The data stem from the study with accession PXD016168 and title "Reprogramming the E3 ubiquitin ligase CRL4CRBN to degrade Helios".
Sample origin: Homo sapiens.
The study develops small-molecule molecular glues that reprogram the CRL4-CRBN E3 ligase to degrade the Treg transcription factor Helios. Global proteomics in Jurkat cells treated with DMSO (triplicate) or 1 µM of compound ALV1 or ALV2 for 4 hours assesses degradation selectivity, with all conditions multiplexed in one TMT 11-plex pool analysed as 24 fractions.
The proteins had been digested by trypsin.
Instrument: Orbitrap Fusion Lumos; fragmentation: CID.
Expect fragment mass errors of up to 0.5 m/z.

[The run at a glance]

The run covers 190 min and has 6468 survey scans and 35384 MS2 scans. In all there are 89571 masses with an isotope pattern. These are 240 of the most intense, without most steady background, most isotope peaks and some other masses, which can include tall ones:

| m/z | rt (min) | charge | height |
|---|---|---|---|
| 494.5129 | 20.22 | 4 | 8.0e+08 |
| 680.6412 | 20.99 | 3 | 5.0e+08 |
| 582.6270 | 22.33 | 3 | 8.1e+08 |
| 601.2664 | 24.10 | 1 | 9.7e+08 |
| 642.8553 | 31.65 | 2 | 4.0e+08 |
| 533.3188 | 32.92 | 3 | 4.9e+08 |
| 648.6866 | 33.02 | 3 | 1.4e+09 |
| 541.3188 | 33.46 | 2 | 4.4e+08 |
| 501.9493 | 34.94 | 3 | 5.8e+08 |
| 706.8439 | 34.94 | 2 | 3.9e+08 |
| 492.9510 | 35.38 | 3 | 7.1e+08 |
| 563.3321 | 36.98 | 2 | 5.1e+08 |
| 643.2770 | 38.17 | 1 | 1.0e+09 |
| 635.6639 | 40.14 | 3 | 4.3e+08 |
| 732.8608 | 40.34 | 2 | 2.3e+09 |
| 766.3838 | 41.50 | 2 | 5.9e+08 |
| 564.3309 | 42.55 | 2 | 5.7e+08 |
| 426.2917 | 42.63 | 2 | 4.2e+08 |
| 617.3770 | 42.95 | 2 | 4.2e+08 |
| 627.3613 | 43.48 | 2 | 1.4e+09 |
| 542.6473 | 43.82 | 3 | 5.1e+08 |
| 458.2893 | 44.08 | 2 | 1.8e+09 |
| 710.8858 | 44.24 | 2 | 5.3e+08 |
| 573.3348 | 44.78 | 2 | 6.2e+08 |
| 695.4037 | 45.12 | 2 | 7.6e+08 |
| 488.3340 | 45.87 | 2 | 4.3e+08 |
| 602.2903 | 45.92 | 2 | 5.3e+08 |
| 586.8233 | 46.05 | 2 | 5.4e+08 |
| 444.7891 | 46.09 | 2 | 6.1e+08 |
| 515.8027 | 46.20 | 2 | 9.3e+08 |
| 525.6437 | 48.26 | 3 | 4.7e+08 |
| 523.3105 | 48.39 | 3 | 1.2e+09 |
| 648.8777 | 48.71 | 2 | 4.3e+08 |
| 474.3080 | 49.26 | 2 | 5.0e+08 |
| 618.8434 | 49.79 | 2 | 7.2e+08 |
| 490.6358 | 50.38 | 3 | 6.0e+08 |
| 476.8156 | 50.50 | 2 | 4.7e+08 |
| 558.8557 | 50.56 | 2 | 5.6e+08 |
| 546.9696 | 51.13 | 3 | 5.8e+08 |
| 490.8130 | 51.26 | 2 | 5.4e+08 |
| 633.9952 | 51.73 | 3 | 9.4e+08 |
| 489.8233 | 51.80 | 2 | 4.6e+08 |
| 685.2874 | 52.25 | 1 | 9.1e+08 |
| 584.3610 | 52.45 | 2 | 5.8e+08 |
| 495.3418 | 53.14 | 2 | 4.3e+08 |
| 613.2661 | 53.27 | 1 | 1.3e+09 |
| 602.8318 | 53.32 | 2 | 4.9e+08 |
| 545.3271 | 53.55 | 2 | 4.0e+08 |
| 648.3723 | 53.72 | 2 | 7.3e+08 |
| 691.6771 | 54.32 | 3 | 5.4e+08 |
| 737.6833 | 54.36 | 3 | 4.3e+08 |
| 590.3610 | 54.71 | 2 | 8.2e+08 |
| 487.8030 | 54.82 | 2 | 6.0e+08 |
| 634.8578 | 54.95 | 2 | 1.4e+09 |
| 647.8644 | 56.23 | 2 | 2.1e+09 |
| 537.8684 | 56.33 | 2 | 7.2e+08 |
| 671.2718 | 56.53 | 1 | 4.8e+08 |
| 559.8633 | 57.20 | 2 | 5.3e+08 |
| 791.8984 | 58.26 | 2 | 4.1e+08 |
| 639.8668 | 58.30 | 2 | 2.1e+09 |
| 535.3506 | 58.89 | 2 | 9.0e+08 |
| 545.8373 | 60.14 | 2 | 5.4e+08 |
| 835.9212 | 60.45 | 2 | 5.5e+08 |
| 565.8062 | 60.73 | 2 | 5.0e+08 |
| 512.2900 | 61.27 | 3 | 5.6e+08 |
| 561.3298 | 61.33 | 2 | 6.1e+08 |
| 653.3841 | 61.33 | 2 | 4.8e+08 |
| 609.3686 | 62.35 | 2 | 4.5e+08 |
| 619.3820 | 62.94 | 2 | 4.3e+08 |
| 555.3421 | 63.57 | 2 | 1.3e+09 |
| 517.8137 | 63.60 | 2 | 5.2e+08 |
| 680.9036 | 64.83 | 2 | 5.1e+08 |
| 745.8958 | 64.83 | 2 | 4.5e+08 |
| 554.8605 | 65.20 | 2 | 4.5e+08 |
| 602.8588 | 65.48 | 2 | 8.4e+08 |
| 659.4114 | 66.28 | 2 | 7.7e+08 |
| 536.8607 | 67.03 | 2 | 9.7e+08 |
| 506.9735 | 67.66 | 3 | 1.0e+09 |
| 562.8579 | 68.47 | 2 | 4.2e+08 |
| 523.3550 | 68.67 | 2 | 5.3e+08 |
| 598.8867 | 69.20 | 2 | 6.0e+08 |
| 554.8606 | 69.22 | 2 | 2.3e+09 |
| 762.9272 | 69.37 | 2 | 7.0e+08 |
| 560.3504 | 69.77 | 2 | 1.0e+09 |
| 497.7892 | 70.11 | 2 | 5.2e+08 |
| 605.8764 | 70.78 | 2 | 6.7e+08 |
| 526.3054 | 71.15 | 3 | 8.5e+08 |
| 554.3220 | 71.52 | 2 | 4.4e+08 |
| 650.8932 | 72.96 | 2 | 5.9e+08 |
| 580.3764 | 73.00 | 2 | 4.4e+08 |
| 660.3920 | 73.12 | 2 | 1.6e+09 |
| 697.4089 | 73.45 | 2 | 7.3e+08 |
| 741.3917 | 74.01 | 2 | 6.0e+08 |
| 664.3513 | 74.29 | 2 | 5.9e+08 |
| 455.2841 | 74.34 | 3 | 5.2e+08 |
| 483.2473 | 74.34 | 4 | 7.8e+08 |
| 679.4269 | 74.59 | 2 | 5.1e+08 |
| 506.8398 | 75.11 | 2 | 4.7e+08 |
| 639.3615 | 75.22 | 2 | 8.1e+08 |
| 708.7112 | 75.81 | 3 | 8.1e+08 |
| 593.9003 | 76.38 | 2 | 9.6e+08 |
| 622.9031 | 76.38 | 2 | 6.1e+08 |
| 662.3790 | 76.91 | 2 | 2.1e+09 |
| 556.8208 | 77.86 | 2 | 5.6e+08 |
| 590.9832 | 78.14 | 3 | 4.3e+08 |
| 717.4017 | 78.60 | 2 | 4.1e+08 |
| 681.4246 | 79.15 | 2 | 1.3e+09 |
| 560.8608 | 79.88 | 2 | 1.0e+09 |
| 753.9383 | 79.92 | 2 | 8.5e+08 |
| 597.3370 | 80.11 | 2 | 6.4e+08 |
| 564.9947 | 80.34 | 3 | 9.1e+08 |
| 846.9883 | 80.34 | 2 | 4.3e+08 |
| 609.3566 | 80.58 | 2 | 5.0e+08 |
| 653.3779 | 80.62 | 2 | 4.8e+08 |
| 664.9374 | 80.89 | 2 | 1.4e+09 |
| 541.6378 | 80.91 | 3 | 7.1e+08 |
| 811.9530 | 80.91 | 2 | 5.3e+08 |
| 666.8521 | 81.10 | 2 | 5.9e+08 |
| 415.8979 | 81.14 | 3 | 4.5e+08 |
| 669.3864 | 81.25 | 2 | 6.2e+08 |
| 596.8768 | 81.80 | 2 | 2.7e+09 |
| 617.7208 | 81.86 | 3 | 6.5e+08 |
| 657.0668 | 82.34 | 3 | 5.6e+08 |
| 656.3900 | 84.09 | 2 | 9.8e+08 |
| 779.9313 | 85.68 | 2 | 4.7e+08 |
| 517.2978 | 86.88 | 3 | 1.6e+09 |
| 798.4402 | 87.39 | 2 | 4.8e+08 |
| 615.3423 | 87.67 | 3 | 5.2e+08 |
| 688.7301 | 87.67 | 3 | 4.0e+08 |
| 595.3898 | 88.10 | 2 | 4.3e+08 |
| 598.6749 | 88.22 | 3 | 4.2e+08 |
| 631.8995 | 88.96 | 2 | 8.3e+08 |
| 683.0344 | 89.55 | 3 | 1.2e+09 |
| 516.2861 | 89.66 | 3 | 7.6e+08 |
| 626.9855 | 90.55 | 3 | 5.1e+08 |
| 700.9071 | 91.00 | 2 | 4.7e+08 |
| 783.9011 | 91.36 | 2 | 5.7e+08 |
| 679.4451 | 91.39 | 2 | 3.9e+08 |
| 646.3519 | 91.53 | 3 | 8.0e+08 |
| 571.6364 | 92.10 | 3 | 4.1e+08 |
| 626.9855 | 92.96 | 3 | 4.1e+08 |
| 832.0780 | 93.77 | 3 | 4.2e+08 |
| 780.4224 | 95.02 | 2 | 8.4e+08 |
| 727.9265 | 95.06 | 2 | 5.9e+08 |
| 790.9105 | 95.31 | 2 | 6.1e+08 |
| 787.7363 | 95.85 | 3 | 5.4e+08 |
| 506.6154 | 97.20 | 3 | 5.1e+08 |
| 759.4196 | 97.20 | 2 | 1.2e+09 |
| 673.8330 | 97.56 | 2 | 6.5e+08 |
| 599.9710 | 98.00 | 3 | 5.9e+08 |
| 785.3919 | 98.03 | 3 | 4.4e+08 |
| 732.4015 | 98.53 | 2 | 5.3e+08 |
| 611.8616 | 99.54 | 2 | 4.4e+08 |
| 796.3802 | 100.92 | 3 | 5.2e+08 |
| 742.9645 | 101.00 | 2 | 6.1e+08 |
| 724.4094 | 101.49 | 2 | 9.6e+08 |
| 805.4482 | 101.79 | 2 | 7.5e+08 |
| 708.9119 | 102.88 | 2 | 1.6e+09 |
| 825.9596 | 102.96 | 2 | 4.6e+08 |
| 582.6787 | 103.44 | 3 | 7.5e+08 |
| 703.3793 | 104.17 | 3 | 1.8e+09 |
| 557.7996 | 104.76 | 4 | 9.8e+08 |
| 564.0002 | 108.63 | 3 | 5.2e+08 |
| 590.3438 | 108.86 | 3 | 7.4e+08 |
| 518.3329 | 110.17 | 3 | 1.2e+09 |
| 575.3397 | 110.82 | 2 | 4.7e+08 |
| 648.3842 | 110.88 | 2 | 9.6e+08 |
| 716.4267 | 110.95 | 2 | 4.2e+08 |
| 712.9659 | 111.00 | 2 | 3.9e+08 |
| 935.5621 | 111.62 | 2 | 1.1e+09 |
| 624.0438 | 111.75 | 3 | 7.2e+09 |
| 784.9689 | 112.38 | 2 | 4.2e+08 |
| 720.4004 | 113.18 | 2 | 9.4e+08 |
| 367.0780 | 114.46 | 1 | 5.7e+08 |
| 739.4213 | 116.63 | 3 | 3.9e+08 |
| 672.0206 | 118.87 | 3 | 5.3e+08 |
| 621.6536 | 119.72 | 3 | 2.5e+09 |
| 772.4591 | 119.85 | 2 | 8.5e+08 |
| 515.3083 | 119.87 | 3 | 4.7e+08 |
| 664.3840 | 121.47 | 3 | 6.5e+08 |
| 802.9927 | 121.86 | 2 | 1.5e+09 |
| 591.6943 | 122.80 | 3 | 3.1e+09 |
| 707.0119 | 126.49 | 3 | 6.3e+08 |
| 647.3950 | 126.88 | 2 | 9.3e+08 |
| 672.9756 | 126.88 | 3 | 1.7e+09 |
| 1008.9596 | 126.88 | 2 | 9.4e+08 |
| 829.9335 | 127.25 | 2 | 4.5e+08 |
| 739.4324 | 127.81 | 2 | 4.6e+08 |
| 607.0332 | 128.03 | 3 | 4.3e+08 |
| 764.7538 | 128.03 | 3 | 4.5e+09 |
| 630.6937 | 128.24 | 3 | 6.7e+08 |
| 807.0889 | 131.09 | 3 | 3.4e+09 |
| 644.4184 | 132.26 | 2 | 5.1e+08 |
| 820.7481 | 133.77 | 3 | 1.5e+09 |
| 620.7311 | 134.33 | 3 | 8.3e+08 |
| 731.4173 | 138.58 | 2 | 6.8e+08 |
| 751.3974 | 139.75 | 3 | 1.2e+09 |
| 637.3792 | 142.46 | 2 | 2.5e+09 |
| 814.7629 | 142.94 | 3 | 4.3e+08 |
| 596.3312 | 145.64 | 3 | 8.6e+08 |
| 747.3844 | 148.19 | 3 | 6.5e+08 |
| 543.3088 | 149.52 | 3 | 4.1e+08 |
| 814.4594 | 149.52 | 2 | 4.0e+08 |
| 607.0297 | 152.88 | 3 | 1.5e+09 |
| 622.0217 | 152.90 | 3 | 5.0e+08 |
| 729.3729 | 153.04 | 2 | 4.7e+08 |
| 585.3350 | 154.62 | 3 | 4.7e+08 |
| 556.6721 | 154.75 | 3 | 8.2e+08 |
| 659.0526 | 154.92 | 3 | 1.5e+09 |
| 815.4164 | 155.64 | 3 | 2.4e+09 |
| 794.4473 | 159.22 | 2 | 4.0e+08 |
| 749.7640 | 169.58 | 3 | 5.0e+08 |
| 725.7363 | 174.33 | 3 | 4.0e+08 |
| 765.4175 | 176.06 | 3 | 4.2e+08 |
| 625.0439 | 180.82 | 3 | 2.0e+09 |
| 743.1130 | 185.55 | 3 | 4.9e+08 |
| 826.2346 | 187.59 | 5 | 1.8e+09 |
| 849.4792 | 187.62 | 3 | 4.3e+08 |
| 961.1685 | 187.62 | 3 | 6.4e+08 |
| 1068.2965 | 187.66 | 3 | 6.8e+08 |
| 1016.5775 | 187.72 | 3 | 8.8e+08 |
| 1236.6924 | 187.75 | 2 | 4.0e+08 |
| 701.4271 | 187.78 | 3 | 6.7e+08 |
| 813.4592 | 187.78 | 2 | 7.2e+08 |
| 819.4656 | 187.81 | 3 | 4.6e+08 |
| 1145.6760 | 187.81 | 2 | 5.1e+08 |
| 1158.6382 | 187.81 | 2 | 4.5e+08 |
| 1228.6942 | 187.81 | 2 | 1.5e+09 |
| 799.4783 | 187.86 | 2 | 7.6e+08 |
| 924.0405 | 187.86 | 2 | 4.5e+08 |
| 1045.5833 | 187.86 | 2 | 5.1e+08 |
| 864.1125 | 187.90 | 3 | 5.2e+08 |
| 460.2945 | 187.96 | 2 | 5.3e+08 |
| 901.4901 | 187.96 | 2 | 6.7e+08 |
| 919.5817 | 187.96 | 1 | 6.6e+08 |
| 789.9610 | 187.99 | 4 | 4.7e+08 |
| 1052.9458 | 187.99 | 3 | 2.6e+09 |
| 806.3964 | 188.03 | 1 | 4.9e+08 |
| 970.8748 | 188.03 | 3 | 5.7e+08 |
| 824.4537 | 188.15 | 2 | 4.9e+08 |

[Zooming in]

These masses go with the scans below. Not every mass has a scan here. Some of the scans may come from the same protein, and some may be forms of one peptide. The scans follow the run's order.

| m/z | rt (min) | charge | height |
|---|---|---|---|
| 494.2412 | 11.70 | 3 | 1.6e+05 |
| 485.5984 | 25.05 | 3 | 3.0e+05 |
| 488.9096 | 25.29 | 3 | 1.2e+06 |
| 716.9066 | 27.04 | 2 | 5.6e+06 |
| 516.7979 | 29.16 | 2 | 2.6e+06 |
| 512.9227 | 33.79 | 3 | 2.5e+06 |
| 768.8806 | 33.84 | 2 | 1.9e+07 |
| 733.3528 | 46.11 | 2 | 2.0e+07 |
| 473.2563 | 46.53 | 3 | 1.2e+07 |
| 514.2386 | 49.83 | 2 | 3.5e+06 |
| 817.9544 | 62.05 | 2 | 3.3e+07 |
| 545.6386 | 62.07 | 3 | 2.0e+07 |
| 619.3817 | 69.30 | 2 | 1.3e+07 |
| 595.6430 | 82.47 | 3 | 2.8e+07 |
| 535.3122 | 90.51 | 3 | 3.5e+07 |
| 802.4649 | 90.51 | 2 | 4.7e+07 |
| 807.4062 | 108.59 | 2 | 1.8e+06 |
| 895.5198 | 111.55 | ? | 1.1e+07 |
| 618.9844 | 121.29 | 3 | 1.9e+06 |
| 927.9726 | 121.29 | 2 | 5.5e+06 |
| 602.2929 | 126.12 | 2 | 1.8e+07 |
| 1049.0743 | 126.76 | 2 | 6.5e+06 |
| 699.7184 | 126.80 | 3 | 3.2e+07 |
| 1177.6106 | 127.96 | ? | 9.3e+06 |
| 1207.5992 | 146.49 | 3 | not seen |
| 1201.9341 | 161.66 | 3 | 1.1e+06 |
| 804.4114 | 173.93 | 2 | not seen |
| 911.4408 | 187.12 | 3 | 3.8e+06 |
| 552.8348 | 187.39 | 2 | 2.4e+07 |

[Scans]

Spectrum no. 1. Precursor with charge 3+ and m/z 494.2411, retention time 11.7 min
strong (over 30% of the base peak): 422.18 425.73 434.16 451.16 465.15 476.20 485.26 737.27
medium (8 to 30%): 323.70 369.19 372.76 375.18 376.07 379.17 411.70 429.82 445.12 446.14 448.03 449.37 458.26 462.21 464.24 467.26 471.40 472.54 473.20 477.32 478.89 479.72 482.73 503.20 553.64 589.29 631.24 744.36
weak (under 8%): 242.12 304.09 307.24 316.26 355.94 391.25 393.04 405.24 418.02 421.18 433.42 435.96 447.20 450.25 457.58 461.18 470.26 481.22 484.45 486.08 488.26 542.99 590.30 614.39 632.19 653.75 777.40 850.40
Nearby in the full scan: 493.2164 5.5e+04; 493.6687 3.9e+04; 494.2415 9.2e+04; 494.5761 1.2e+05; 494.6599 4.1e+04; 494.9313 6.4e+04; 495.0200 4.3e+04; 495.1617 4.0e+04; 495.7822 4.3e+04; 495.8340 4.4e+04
Identified fragments:
- 304.09: y2 +ER
- 375.18: y3 +A
- 503.20: y4 +Q
- 631.24: y5 +Q
- 316.26: y5^2+
- 744.36: y6 +L
- 372.76: y6^2+
- 446.14: y7^2+ +M[Oxidation]
- 737.27: b4
- 850.40: b5 +L
- 425.73: b5^2+
- 553.64: b7^2+ +QQ
- 589.29: b8^2+ +A
- 653.75: b9^2+ +E
- 632.19: y5 M+1
First choice: [TMT6plex]-AEC[Carbamidomethyl]M[Oxidation]LQQAER
P(correct): 0.99

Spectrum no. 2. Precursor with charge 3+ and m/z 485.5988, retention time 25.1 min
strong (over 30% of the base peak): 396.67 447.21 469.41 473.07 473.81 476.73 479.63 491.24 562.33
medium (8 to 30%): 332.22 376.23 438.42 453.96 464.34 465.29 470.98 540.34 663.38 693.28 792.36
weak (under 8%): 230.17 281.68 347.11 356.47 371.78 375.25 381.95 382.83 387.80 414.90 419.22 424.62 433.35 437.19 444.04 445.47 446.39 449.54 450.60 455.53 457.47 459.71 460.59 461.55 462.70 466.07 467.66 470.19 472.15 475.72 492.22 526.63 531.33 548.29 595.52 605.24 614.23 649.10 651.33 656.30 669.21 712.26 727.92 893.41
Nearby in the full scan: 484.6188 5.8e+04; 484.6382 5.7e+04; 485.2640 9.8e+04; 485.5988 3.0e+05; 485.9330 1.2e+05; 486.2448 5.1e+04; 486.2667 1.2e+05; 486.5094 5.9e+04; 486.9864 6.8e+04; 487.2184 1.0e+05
Identified fragments:
- 376.23: y1 +K[TMT6plex]
- 491.24: y2 +D
- 562.33: y3 +A
- 663.38: y4 +T
- 332.22: y4^2+
- 693.28: b7
- 347.11: b7^2+
- 792.36: b8 +V
- 396.67: b8^2+
- 893.41: b9 +T
- 447.21: b9^2+
- 540.34: b11^2+ +AD
- 473.81: b10-H2O^2+
- 438.42: b9-H2O^2+ or y6^2+
- 479.63: parent-H2O^3+
- 492.22: y2 M+1
First choice: HVGDLGNVTADK[TMT6plex]
P(correct): 0.99

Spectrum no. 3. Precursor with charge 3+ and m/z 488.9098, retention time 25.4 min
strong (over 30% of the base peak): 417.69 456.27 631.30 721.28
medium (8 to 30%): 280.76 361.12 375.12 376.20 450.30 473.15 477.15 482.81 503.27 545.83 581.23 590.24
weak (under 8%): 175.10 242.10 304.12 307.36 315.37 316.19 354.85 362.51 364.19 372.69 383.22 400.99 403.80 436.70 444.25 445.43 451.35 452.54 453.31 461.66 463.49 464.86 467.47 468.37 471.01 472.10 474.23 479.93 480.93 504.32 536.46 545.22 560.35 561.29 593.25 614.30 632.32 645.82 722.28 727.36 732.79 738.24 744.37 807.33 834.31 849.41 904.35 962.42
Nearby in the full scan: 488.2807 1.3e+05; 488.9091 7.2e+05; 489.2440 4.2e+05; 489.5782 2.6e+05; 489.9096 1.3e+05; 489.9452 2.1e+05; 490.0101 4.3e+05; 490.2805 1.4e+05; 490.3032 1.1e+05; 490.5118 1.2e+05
Relative to scan 1, this peptide measures about 15.99 Da lighter. The peaks in common include scan 1's y2, y3, y4, y5, y5^2+, y6 and y6^2+. Moved by the same mass, divided by the ion's charge: scan 1's b4 to 721.28, b5 to 834.31, b5^2+ to 417.69, b7^2+ to 545.83, b8^2+ to 581.23.
Identified fragments:
- 304.12: y2 +ER
- 375.12: y3 +A
- 503.27: y4 +Q
- 631.30: y5 +Q
- 316.19: y5^2+
- 744.37: y6 +L
- 372.69: y6^2+
- 590.24: b3 +[TMT6plex]-AEC[Carbamidomethyl]
- 721.28: b4 +M
- 361.12: b4^2+
- 834.31: b5 +L
- 417.69: b5^2+
- 962.42: b6 +Q
- 545.83: b7^2+ +Q
- 581.23: b8^2+ +A
- 645.82: b9^2+ +E
- 614.30: y5-NH3
- 473.15: b6-H2O^2+ or b6-NH3^2+
- 482.81: parent-H2O^3+
- 504.32: y4 M+1
- 632.32: y5 M+1
- 722.28: b4 M+1
First choice: [TMT6plex]-AEC[Carbamidomethyl]MLQQAER
P(correct): 0.99

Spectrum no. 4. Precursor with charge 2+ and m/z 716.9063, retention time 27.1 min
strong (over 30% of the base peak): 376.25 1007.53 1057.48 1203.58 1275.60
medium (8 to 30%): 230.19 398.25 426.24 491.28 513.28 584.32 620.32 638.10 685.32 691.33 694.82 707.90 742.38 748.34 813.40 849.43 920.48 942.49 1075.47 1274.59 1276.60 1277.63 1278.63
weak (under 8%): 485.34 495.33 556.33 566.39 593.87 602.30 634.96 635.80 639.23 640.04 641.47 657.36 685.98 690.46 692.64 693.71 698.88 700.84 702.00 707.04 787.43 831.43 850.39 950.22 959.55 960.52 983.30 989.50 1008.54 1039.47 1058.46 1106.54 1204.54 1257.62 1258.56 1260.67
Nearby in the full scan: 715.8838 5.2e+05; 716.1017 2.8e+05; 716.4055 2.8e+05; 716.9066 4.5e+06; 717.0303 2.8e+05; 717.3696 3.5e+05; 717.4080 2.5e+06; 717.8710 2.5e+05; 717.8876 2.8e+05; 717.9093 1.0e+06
Identified fragments:
- 376.25: y1 +K[TMT6plex]
- 491.28: y2 +D
- 620.32: y3 +E
- 691.33: y4 +A
- 748.34: y5 +G
- 849.43: y6 +T
- 920.48: y7 +A
- 1007.53: y8 +S
- 1106.54: y9 +V
- 426.24: b2 +[TMT6plex]-PV
- 513.28: b3 +S
- 584.32: b4 +A
- 685.32: b5 +T
- 742.38: b6 +G
- 813.40: b7 +A
- 942.49: b8 +E
- 1057.48: b9 +D
- 602.30: y3-H2O
- 831.43: y6-H2O
- 989.50: y8-H2O
- 495.33: b3-H2O
- 566.39: b4-H2O
- 1039.47: b9-H2O
- 398.25: a2
- 485.34: a3
- 556.33: a4
- 657.36: a5
- 707.90: parent-H2O^2+
- 850.39: y6 M+1
- 1008.54: y8 M+1
- 1058.46: b9 M+1
First choice: [TMT6plex]-PVSATGAEDK[TMT6plex]
P(correct): 0.99

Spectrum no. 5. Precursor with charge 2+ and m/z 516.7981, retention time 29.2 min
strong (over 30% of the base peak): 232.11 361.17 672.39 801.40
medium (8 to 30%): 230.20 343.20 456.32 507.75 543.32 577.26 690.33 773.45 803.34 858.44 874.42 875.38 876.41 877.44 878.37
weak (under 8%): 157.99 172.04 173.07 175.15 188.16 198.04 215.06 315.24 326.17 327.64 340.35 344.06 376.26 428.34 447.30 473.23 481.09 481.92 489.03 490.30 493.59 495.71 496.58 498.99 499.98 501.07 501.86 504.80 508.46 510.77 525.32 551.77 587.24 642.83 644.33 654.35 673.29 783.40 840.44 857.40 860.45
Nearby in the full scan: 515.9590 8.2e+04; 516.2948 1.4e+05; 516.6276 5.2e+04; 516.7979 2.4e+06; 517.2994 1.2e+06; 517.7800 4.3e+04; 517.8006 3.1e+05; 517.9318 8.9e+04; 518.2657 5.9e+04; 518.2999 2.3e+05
Identified fragments:
- 175.15: y1 +R
- 232.11: y2 +G
- 361.17: y3 +E
- 577.26: y5 +SE
- 690.33: y6 +L
- 343.20: b1 +[TMT6plex]-I
- 456.32: b2 +L
- 543.32: b3 +S
- 672.39: b4 +E
- 801.40: b5 +E
- 858.44: b6 +G
- 157.99: y1-NH3
- 215.06: y2-NH3
- 654.35: b4-H2O
- 315.24: a1
- 644.33: a4
- 773.45: a5
- 507.75: parent-H2O^2+
First choice: [TMT6plex]-ILSEEGR
P(correct): 0.99

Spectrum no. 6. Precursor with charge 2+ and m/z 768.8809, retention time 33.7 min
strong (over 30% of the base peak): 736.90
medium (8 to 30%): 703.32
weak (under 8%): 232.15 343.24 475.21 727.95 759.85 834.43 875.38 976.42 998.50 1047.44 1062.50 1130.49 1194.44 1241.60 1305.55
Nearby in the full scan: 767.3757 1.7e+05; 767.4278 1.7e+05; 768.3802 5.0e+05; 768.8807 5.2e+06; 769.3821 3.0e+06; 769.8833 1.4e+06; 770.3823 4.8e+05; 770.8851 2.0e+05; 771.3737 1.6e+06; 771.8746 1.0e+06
Identified fragments:
- 232.15: y2 +GR
- 475.21: y4 +QD
- 703.32: y6 +LD
- 875.38: y8 +GD
- 976.42: y9 +T
- 1047.44: y10 +A
- 1194.44: y11 +M[Oxidation]
- 343.24: b1 +[TMT6plex]-L
- 834.43: b6
- 1062.50: b8 +LD
- 1305.55: b10 +QD
- 759.85: parent-H2O^2+
First choice: [TMT6plex]-LM[Oxidation]ATGDLDQDGR
P(correct): 0.99

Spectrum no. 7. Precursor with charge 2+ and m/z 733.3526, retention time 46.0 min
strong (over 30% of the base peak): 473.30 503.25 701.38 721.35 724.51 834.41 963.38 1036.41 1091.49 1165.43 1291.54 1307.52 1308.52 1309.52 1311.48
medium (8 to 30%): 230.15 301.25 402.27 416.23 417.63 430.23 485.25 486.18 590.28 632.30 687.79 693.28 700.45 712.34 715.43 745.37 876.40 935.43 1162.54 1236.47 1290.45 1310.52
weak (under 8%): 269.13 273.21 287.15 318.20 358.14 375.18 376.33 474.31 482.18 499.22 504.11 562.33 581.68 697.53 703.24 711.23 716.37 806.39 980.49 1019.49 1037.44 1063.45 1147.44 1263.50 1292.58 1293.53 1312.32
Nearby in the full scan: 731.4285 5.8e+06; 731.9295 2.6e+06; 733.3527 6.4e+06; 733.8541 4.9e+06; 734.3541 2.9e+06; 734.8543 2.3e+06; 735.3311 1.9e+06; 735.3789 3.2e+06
Relative to scan 3, this peptide measures about 0.98 Da heavier. Recurring here: scan 3's b3, b4, b5, y3 and y4.
Identified fragments:
- 375.18: y3 +AER
- 503.25: y4 +Q
- 632.30: y5 +Q[Deamidated]
- 745.37: y6 +L
- 876.40: y7 +M
- 1036.41: y8 +C[Carbamidomethyl]
- 1165.43: y9 +E
- 301.25: b1 +[TMT6plex]-A
- 430.23: b2 +E
- 590.28: b3 +C[Carbamidomethyl]
- 721.35: b4 +M
- 834.41: b5 +L
- 963.38: b6 +Q[Deamidated]
- 1091.49: b7 +Q
- 1162.54: b8 +A
- 1291.54: b9 +E
- 287.15: y2-NH3
- 358.14: y3-NH3
- 485.25: y4-H2O
- 1019.49: y8-NH3
- 1147.44: y9-H2O
- 703.24: b4-H2O
- 273.21: a1
- 402.27: a2
- 562.33: a3
- 693.28: a4
- 806.39: a5
- 935.43: a6
- 1063.45: a7
- 1263.50: a9
- 724.51: parent-H2O^2+
- 504.11: y4 M+1
- 1037.44: y8 M+1
- 1292.58: b9 M+1
First choice: [TMT6plex]-AEC[Carbamidomethyl]MLQ[Deamidated]QAER
P(correct): 0.99

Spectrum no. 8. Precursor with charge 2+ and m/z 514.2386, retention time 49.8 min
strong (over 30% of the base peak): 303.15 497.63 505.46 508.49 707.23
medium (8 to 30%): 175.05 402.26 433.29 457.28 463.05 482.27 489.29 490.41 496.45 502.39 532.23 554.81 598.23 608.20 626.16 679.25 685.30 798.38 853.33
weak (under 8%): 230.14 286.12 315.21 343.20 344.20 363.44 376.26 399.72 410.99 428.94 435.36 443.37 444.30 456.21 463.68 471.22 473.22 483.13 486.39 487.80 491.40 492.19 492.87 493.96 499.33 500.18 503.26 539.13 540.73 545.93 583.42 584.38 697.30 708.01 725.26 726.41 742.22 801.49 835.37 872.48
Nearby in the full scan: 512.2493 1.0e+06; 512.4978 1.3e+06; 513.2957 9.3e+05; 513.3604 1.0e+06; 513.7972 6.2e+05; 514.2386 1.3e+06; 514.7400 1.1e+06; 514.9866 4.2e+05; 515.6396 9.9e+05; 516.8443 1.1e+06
Identified fragments: none
First choice: unassigned

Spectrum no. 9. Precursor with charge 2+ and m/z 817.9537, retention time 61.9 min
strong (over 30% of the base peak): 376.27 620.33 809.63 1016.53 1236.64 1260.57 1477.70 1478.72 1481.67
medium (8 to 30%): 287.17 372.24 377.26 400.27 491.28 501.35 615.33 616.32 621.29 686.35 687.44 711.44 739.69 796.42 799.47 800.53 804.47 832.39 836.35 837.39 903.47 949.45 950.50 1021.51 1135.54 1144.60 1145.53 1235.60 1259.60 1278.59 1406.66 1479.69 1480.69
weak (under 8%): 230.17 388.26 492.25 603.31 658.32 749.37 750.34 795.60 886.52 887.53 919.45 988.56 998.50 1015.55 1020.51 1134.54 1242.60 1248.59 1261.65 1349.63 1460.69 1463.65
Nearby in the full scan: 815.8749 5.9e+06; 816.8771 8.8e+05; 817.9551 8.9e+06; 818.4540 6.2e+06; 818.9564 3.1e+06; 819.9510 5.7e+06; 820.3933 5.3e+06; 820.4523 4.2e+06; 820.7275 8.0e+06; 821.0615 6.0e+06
Identified fragments:
- 376.27: y1 +K[TMT6plex]
- 491.28: y2 +D
- 620.33: y3 +E
- 749.37: y4 +E
- 836.35: y5 +S
- 949.45: y6 +L
- 1020.51: y7 +A
- 1134.54: y8 +N
- 1235.60: y9 +T
- 287.17: b1 +[TMT6plex]-G
- 400.27: b2 +I
- 501.35: b3 +T
- 615.33: b4 +N
- 686.35: b5 +A
- 799.47: b6 +L
- 886.52: b7 +S
- 1015.55: b8 +E
- 1144.60: b9 +E
- 1259.60: b10 +D
- 603.31: y3-NH3
- 998.50: b8-NH3
- 1242.60: b10-NH3
- 372.24: a2
- 658.32: a5
- 377.26: y1 M+1
- 492.25: y2 M+1
- 621.29: y3 M+1
First choice: [TMT6plex]-GITNALSEEDK[TMT6plex]
P(correct): 0.99

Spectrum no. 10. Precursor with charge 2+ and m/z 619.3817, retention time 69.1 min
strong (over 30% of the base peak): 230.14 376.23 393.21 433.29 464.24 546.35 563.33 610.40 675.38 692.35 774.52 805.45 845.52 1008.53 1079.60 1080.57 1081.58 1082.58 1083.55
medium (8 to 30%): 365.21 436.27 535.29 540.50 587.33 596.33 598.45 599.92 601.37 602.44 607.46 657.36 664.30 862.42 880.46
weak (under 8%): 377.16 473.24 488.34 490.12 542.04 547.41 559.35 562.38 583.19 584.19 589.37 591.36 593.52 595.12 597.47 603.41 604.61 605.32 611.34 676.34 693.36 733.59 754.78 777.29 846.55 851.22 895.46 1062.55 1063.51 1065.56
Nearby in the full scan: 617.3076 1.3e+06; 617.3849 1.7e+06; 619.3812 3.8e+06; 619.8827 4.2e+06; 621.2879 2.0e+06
Identified fragments:
- 376.23: y1 +K[TMT6plex]
- 433.29: y2 +G
- 546.35: y3 +L
- 675.38: y4 +E
- 774.52: y5 +V
- 845.52: y6 +A
- 393.21: b1 +[TMT6plex]-Y
- 464.24: b2 +A
- 563.33: b3 +V
- 692.35: b4 +E
- 805.45: b5 +L
- 862.42: b6 +G
- 657.36: y4-H2O
- 365.21: a1
- 436.27: a2
- 535.29: a3
- 610.40: parent-H2O^2+
- 377.16: y1 M+1
- 547.41: y3 M+1
- 676.34: y4 M+1
- 693.36: b4 M+1
- 846.55: y6 M+1
First choice: [TMT6plex]-YAVELGK[TMT6plex]
P(correct): 0.99

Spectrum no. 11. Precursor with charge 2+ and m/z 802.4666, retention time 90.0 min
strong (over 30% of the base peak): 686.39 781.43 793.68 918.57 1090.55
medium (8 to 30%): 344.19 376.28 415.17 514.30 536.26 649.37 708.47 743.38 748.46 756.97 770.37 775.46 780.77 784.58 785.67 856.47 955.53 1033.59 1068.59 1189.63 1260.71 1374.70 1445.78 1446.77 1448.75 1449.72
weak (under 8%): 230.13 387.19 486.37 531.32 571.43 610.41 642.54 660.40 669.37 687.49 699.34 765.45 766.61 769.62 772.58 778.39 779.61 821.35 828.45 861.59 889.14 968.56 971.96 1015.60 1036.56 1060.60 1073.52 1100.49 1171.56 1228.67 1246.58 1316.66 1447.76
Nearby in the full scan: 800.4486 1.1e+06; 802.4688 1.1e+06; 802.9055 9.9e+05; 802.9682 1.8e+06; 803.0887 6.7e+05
Identified fragments:
- 376.28: y1 +K[TMT6plex]
- 536.26: y2 +C[Carbamidomethyl]
- 649.37: y3 +L
- 748.46: y4 +V
- 861.59: y5 +I
- 918.57: y6 +G
- 1033.59: y7 +D
- 1090.55: y8 +G
- 1189.63: y9 +V
- 1260.71: y10 +A
- 344.19: b1 +[TMT6plex]-N
- 415.17: b2 +A
- 514.30: b3 +V
- 571.43: b4 +G
- 686.39: b5 +D
- 743.38: b6 +G
- 856.47: b7 +I
- 955.53: b8 +V
- 1068.59: b9 +L
- 1228.67: b10 +C[Carbamidomethyl]
- 1015.60: y7-H2O
- 1073.52: y8-NH3
- 1171.56: y9-H2O
- 669.37: b5-NH3
- 387.19: a2
- 486.37: a3
- 828.45: a7
- 793.68: parent-H2O^2+
- 687.49: b5 M+1
First choice: [TMT6plex]-NAVGDGIVLC[Carbamidomethyl]K[TMT6plex]
P(correct): 0.99

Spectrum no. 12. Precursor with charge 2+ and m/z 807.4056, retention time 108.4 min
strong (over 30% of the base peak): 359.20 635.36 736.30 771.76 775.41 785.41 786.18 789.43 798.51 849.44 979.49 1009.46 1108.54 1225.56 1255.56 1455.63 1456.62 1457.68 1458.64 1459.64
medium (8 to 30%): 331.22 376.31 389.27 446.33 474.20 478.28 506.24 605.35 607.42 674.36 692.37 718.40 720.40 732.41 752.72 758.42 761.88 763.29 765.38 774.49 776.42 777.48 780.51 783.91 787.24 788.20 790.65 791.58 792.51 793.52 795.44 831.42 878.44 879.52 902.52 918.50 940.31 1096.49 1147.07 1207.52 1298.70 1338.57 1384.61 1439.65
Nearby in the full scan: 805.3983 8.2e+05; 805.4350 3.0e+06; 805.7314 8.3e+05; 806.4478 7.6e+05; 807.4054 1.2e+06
Identified fragments:
- 389.27: y3 +LTR
- 605.35: y5 +SE
- 765.38: y6 +C[Carbamidomethyl]
- 878.44: y7 +L
- 979.49: y8 +T
- 1108.54: y9 +E
- 1255.56: y10 +F
- 359.20: b1 +[TMT6plex]-E
- 506.24: b2 +F
- 635.36: b3 +E
- 736.30: b4 +T
- 849.44: b5 +L
- 1009.46: b6 +C[Carbamidomethyl]
- 1096.49: b7 +S
- 1225.56: b8 +E
- 1338.57: b9 +L
- 1439.65: b10 +T
- 718.40: b4-H2O
- 831.42: b5-H2O
- 1207.52: b8-H2O
- 331.22: a1
- 478.28: a2
- 607.42: a3
- 798.51: parent-H2O^2+
- 879.52: y7 M+1
First choice: [TMT6plex]-EFETLC[Carbamidomethyl]SELTR
P(correct): 0.99

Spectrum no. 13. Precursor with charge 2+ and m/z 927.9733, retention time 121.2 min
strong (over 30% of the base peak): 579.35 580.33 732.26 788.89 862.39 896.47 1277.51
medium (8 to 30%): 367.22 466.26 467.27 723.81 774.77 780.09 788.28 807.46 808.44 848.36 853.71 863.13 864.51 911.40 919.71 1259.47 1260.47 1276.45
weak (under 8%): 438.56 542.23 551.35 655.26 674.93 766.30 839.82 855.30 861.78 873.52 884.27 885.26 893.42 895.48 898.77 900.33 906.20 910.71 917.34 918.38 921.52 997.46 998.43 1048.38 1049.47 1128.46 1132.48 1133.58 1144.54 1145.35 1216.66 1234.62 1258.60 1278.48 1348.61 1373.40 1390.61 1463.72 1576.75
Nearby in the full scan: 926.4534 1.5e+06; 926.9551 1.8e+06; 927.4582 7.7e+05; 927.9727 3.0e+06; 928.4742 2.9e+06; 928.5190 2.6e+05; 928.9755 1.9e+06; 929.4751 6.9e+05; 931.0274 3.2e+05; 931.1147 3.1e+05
Identified fragments:
- 1048.38: y9
- 1276.45: y11 +PM
- 367.22: b1 +[TMT6plex]-H
- 466.26: b2 +V
- 579.35: b3 +I
- 807.46: b5 +PM
- 921.52: b6 +N
- 1132.48: b8 +PN
- 732.26: b11^2+ +TND
- 788.89: b12^2+ +L
- 862.39: b13^2+ +F
- 917.34: y8-NH3
- 1258.60: y11-H2O
- 1259.47: y11-NH3
- 1216.66: b9-NH3
- 551.35: a3
- 893.42: a6
- 919.71: parent-NH3^2+
- 467.27: b2 M+1
- 580.33: b3 M+1
First choice: [TMT6plex]-HVIPMNPNTNDLFN
P(correct): 0.99

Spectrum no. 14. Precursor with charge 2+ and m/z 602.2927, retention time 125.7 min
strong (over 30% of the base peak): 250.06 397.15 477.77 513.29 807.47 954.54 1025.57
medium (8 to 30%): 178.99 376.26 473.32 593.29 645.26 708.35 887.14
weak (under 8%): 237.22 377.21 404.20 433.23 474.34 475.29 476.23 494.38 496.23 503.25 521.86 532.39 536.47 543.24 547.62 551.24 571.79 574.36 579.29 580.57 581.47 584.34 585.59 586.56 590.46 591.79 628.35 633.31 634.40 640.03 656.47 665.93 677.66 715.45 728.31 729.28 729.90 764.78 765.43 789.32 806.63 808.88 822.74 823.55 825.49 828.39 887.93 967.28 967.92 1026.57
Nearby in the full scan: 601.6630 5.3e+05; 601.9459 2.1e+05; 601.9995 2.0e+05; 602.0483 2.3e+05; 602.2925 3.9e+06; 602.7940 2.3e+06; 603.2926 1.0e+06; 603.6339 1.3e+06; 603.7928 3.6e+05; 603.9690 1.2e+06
Identified fragments:
- 178.99: y1 +C[Carbamidomethyl]
- 250.06: y2 +A
- 397.15: y3 +F
- 496.23: y4 +V
- 728.31: y6 +MT
- 377.21: b1 +[TMT6plex]-M[Oxidation]
- 476.23: b2 +V
- 708.35: b4 +MT
- 807.47: b5 +V
- 954.54: b6 +F
- 1025.57: b7 +A
- 789.32: b5-H2O
- 593.29: parent-H2O^2+
- 1026.57: b7 M+1
First choice: [TMT6plex]-M[Oxidation]VMTVFAC[Carbamidomethyl]
P(correct): 0.98

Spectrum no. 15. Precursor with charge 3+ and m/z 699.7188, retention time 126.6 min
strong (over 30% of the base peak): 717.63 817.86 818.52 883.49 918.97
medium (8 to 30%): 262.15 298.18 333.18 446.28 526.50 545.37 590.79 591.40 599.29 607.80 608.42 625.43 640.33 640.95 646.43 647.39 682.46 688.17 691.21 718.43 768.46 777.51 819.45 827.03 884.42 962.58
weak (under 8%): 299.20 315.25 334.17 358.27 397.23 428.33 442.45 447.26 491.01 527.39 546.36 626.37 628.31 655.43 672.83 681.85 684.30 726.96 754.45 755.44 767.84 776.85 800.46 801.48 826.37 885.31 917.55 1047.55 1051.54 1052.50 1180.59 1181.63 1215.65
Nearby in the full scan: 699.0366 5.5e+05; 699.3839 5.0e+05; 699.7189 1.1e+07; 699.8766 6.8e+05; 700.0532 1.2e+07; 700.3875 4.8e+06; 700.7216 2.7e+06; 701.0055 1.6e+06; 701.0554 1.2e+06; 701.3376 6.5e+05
Identified fragments:
- 262.15: y2 +SR
- 333.18: y3 +A
- 446.28: y4 +L
- 545.37: y5 +V
- 646.43: y6 +T
- 818.52: y8 +TA
- 917.55: y9 +V
- 607.80: y12^2+ +PAE
- 358.27: b1 +[TMT6plex]-Q
- 625.43: b4 +PAV
- 754.45: b5 +E
- 883.49: b6 +E
- 1051.54: b8 +PA
- 1180.59: b9 +E
- 590.79: b9^2+
- 640.33: b10^2+ +V
- 691.21: b11^2+ +T
- 918.97: b16^2+
- 315.25: y3-H2O
- 428.33: y4-H2O
- 628.31: y6-H2O
- 800.46: y8-H2O
- 681.85: b11-H2O^2+
- 526.50: b3 or b8^2+
- 717.63: b12-H2O^2+ or y7
- 447.26: y4 M+1
- 546.36: y5 M+1
- 626.37: b4 M+1
- 647.39: y6 M+1
- 755.44: b5 M+1
- 819.45: y8 M+1
- 884.42: b6 M+1
First choice: [TMT6plex]-QPAVEEPAEVTATVLASR
P(correct): 0.99

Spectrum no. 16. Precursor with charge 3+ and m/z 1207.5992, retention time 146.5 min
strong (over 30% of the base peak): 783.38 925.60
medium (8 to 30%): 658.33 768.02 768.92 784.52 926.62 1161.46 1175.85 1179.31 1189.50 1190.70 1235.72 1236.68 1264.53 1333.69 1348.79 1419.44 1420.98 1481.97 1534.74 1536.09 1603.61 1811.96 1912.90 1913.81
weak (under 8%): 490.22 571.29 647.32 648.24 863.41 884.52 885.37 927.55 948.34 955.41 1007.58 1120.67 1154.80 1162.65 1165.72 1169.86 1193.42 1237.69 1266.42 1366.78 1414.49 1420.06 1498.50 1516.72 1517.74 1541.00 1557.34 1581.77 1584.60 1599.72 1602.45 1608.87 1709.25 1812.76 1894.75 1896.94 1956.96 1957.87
Identified fragments:
- 490.22: y3 +WER
- 783.38: y6 +PPV
- 884.52: y7 +T
- 955.41: y8 +A
- 1534.74: y14
- 768.02: y14^2+
- 1264.53: y24^2+
- 1481.97: y29^2+
- 1581.77: y31^2+ +LS
- 658.33: b4
- 925.60: b7 +PAV
- 1235.72: b11
- 1956.96: b18
- 1120.67: b21^2+ +EPG
- 1419.44: b27^2+
- 1517.74: y14-NH3
- 784.52: y6 M+1
- 885.37: y7 M+1
- 926.62: b7 M+1
- 1236.68: b11 M+1
- 1957.87: b18 M+1
First choice: [TMT6plex]-EVLSPAVPAAAPSSSM[Oxidation]SEEPGPEQAATPPVWER as its M+1 isotope
P(correct): 0.90

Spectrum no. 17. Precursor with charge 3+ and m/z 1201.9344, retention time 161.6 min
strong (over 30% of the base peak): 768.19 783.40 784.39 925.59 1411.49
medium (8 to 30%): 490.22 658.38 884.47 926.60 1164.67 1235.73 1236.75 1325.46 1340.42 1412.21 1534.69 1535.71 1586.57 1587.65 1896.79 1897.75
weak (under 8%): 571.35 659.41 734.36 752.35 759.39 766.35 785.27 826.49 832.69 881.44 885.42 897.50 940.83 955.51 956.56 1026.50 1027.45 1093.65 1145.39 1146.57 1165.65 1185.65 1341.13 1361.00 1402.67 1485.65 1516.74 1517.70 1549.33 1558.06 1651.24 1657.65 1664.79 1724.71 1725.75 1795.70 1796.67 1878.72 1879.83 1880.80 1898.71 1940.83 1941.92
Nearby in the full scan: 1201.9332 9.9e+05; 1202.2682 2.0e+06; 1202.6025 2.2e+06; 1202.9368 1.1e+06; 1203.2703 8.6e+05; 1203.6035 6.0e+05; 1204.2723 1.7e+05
Identified fragments:
- 490.22: y3 +WER
- 783.40: y6 +PPV
- 884.47: y7 +T
- 955.51: y8 +A
- 1026.50: y9 +A
- 1534.69: y14
- 768.19: y14^2+
- 1340.42: y26^2+
- 571.35: b3 +[TMT6plex]-EVL
- 658.38: b4 +S
- 826.49: b6 +PA
- 925.59: b7 +V
- 1093.65: b9 +PA
- 1164.67: b10 +A
- 1235.73: b11 +A
- 1940.83: b18
- 1325.46: b25^2+
- 1411.49: b27^2+ +AT
- 766.35: y6-NH3
- 1516.74: y14-H2O
- 659.41: b4 M+1
- 784.39: y6 M+1
- 885.42: y7 M+1
- 926.60: b7 M+1
- 956.56: y8 M+1
- 1027.45: y9 M+1
- 1165.65: b10 M+1
- 1236.75: b11 M+1
- 1535.71: y14 M+1
- 1941.92: b18 M+1
First choice: [TMT6plex]-EVLSPAVPAAAPSSSMSEEPGPEQAATPPVWER
P(correct): 0.90

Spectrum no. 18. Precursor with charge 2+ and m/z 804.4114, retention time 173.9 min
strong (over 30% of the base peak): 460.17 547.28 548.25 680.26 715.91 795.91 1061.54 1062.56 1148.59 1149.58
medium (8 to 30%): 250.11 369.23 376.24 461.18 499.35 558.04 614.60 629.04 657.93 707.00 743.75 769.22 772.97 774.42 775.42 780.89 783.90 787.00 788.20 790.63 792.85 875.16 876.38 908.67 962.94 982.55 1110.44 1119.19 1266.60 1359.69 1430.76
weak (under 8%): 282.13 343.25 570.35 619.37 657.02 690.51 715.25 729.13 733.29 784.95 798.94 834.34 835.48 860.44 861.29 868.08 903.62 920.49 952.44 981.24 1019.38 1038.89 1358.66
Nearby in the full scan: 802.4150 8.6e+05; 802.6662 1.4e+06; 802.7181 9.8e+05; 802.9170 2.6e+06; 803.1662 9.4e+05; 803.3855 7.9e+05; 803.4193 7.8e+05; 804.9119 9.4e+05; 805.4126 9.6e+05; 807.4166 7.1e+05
Identified fragments:
- 250.11: y2 +AC[Carbamidomethyl]
- 460.17: y4 +PL
- 547.28: y5 +S
- 733.29: y6 +W
- 834.34: y7 +T
- 343.25: b1 +[TMT6plex]-I
- 499.35: b3 +GV
- 774.42: b6 +GAM[Oxidation]
- 1061.54: b8 +TW
- 1148.59: b9 +S
- 1358.66: b11 +PL
- 715.25: y6-H2O
First choice: [TMT6plex]-IGVGAM[Oxidation]TWSPLAC[Carbamidomethyl]
P(correct): 0.99

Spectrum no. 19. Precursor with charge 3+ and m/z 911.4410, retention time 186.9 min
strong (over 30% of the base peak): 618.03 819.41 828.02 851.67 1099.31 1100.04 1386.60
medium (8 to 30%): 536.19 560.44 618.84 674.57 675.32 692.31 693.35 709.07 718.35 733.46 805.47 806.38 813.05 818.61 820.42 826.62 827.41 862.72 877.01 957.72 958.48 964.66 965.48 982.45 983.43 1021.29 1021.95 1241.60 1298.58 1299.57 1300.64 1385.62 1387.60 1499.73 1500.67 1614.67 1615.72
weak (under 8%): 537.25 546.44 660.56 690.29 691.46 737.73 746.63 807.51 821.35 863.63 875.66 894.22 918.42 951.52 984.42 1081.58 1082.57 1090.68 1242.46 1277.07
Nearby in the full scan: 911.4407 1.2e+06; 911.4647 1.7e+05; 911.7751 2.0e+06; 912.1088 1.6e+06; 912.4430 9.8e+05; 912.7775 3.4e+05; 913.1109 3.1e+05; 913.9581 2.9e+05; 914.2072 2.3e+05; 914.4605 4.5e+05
Identified fragments:
- 536.19: y4
- 692.31: y5 +R
- 805.47: y6 +L
- 918.42: y7 +I
- 1081.58: y8 +Y
- 1241.60: y9 +C[Carbamidomethyl]
- 1298.58: y10 +G
- 1385.62: y11 +S
- 957.72: y15^2+
- 1021.95: y16^2+ +E
- 690.29: b4
- 819.41: b5 +E
- 982.45: b6 +Y
- 560.44: b7^2+ +H
- 618.03: b8^2+ +D
- 674.57: b9^2+ +I
- 746.63: b11^2+ +SG
- 826.62: b12^2+ +C[Carbamidomethyl]
- 964.66: b14^2+ +YI
- 1021.29: b15^2+ +L
- 1099.31: b16^2+ +R
- 675.32: y5-NH3
- 820.42: b5 M+1
- 983.43: b6 M+1
- 1082.57: y8 M+1
- 1242.46: y9 M+1
First choice: [TMT6plex]-SEMIEYHDISGC[Carbamidomethyl]YILRPWAY
P(correct): 0.99

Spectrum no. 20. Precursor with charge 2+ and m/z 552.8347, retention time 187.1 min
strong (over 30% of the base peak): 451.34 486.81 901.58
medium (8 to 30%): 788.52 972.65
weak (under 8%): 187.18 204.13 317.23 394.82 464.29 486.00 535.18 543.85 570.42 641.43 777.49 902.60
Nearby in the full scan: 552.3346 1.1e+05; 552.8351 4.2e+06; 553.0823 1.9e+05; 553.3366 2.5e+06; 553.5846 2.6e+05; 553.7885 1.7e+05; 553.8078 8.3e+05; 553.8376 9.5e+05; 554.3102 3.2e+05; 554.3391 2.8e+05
Identified fragments:
- 204.13: y2 +AN
- 317.23: y3 +I
- 464.29: y4 +F
- 570.42: b3 +[TMT6plex]-LNL
- 641.43: b4 +A
- 788.52: b5 +F
- 901.58: b6 +I
- 972.65: b7 +A
- 902.60: b6 M+1
First choice: [TMT6plex]-LNLAFIAN
P(correct): 0.99

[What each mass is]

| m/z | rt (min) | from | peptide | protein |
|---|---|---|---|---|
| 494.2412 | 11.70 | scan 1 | [TMT6plex]-AEC[Carbamidomethyl]M[Oxidation]LQQAER | LCP1 |
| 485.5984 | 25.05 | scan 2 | HVGDLGNVTADK[TMT6plex] | SOD1 |
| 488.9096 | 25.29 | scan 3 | [TMT6plex]-AEC[Carbamidomethyl]MLQQAER | LCP1 |
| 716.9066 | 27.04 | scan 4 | [TMT6plex]-PVSATGAEDK[TMT6plex] | EPRS1 |
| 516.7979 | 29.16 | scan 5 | [TMT6plex]-ILSEEGR | KCNAB2 |
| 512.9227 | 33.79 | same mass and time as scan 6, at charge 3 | [TMT6plex]-LM[Oxidation]ATGDLDQDGR | LCP1 |
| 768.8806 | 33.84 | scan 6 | [TMT6plex]-LM[Oxidation]ATGDLDQDGR | LCP1 |
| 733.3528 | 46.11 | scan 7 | [TMT6plex]-AEC[Carbamidomethyl]MLQ[Deamidated]QAER | LCP1 |
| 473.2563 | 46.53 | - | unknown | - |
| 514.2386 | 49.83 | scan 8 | unknown | - |
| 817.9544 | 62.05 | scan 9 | [TMT6plex]-GITNALSEEDK[TMT6plex] | EPRS1 |
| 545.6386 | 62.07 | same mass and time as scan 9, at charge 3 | [TMT6plex]-GITNALSEEDK[TMT6plex] | EPRS1 |
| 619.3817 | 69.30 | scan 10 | [TMT6plex]-YAVELGK[TMT6plex] | LCP1 (or a close relative) |
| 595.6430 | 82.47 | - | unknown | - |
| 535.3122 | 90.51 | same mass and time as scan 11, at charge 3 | [TMT6plex]-NAVGDGIVLC[Carbamidomethyl]K[TMT6plex] | LCP1 |
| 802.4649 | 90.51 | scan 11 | [TMT6plex]-NAVGDGIVLC[Carbamidomethyl]K[TMT6plex] | LCP1 |
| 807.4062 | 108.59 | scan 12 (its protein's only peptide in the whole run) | [TMT6plex]-EFETLC[Carbamidomethyl]SELTR | ATG4D (rests on one peptide) |
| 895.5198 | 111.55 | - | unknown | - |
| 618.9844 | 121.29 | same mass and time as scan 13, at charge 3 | [TMT6plex]-HVIPMNPNTNDLFN | LCP1 |
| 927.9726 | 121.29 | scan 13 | [TMT6plex]-HVIPMNPNTNDLFN | LCP1 |
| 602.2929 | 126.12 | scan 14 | [TMT6plex]-M[Oxidation]VMTVFAC[Carbamidomethyl] | LCP1 (or a close relative) |
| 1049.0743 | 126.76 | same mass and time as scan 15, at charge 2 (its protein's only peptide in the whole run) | [TMT6plex]-QPAVEEPAEVTATVLASR | ICAM3 (rests on one peptide) |
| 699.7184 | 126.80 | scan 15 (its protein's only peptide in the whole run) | [TMT6plex]-QPAVEEPAEVTATVLASR | ICAM3 (rests on one peptide) |
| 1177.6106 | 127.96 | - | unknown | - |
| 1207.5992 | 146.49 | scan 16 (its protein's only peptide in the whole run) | [TMT6plex]-EVLSPAVPAAAPSSSM[Oxidation]SEEPGPEQAATPPVWER as its M+1 isotope | ZNF414 (rests on one peptide) |
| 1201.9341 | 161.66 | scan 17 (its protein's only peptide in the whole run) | [TMT6plex]-EVLSPAVPAAAPSSSMSEEPGPEQAATPPVWER | ZNF414 (rests on one peptide) |
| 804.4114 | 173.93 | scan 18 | [TMT6plex]-IGVGAM[Oxidation]TWSPLAC[Carbamidomethyl] | KCNAB2 (or a close relative) |
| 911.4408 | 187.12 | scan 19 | [TMT6plex]-SEMIEYHDISGC[Carbamidomethyl]YILRPWAY | EPRS1 |
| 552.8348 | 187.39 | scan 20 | [TMT6plex]-LNLAFIAN | LCP1 |

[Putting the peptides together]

- Scans 1, 3, 6, 7, 10, 11, 13, 14 and 20: 7 peptides of Plastin-2 (LCP1, P13796). These scans cover residues 57-68, 142-165, 334-343, 362-369, 462-468 and 611-618 of its 627 residues. 2 of the peptides could also come from a close relative.
- Scans 4, 9 and 19: 3 peptides of Bifunctional glutamate/proline--tRNA ligase (EPRS1, P07814). These scans cover residues 952-961, 1035-1054 and 1310-1320 of its 1512 residues.
- Scans 5 and 18: 2 peptides of Voltage-gated potassium channel subunit beta-2 (KCNAB2, Q13303). These scans cover residues 236-248 and 277-283 of its 367 residues. 1 of the peptides could also come from a close relative.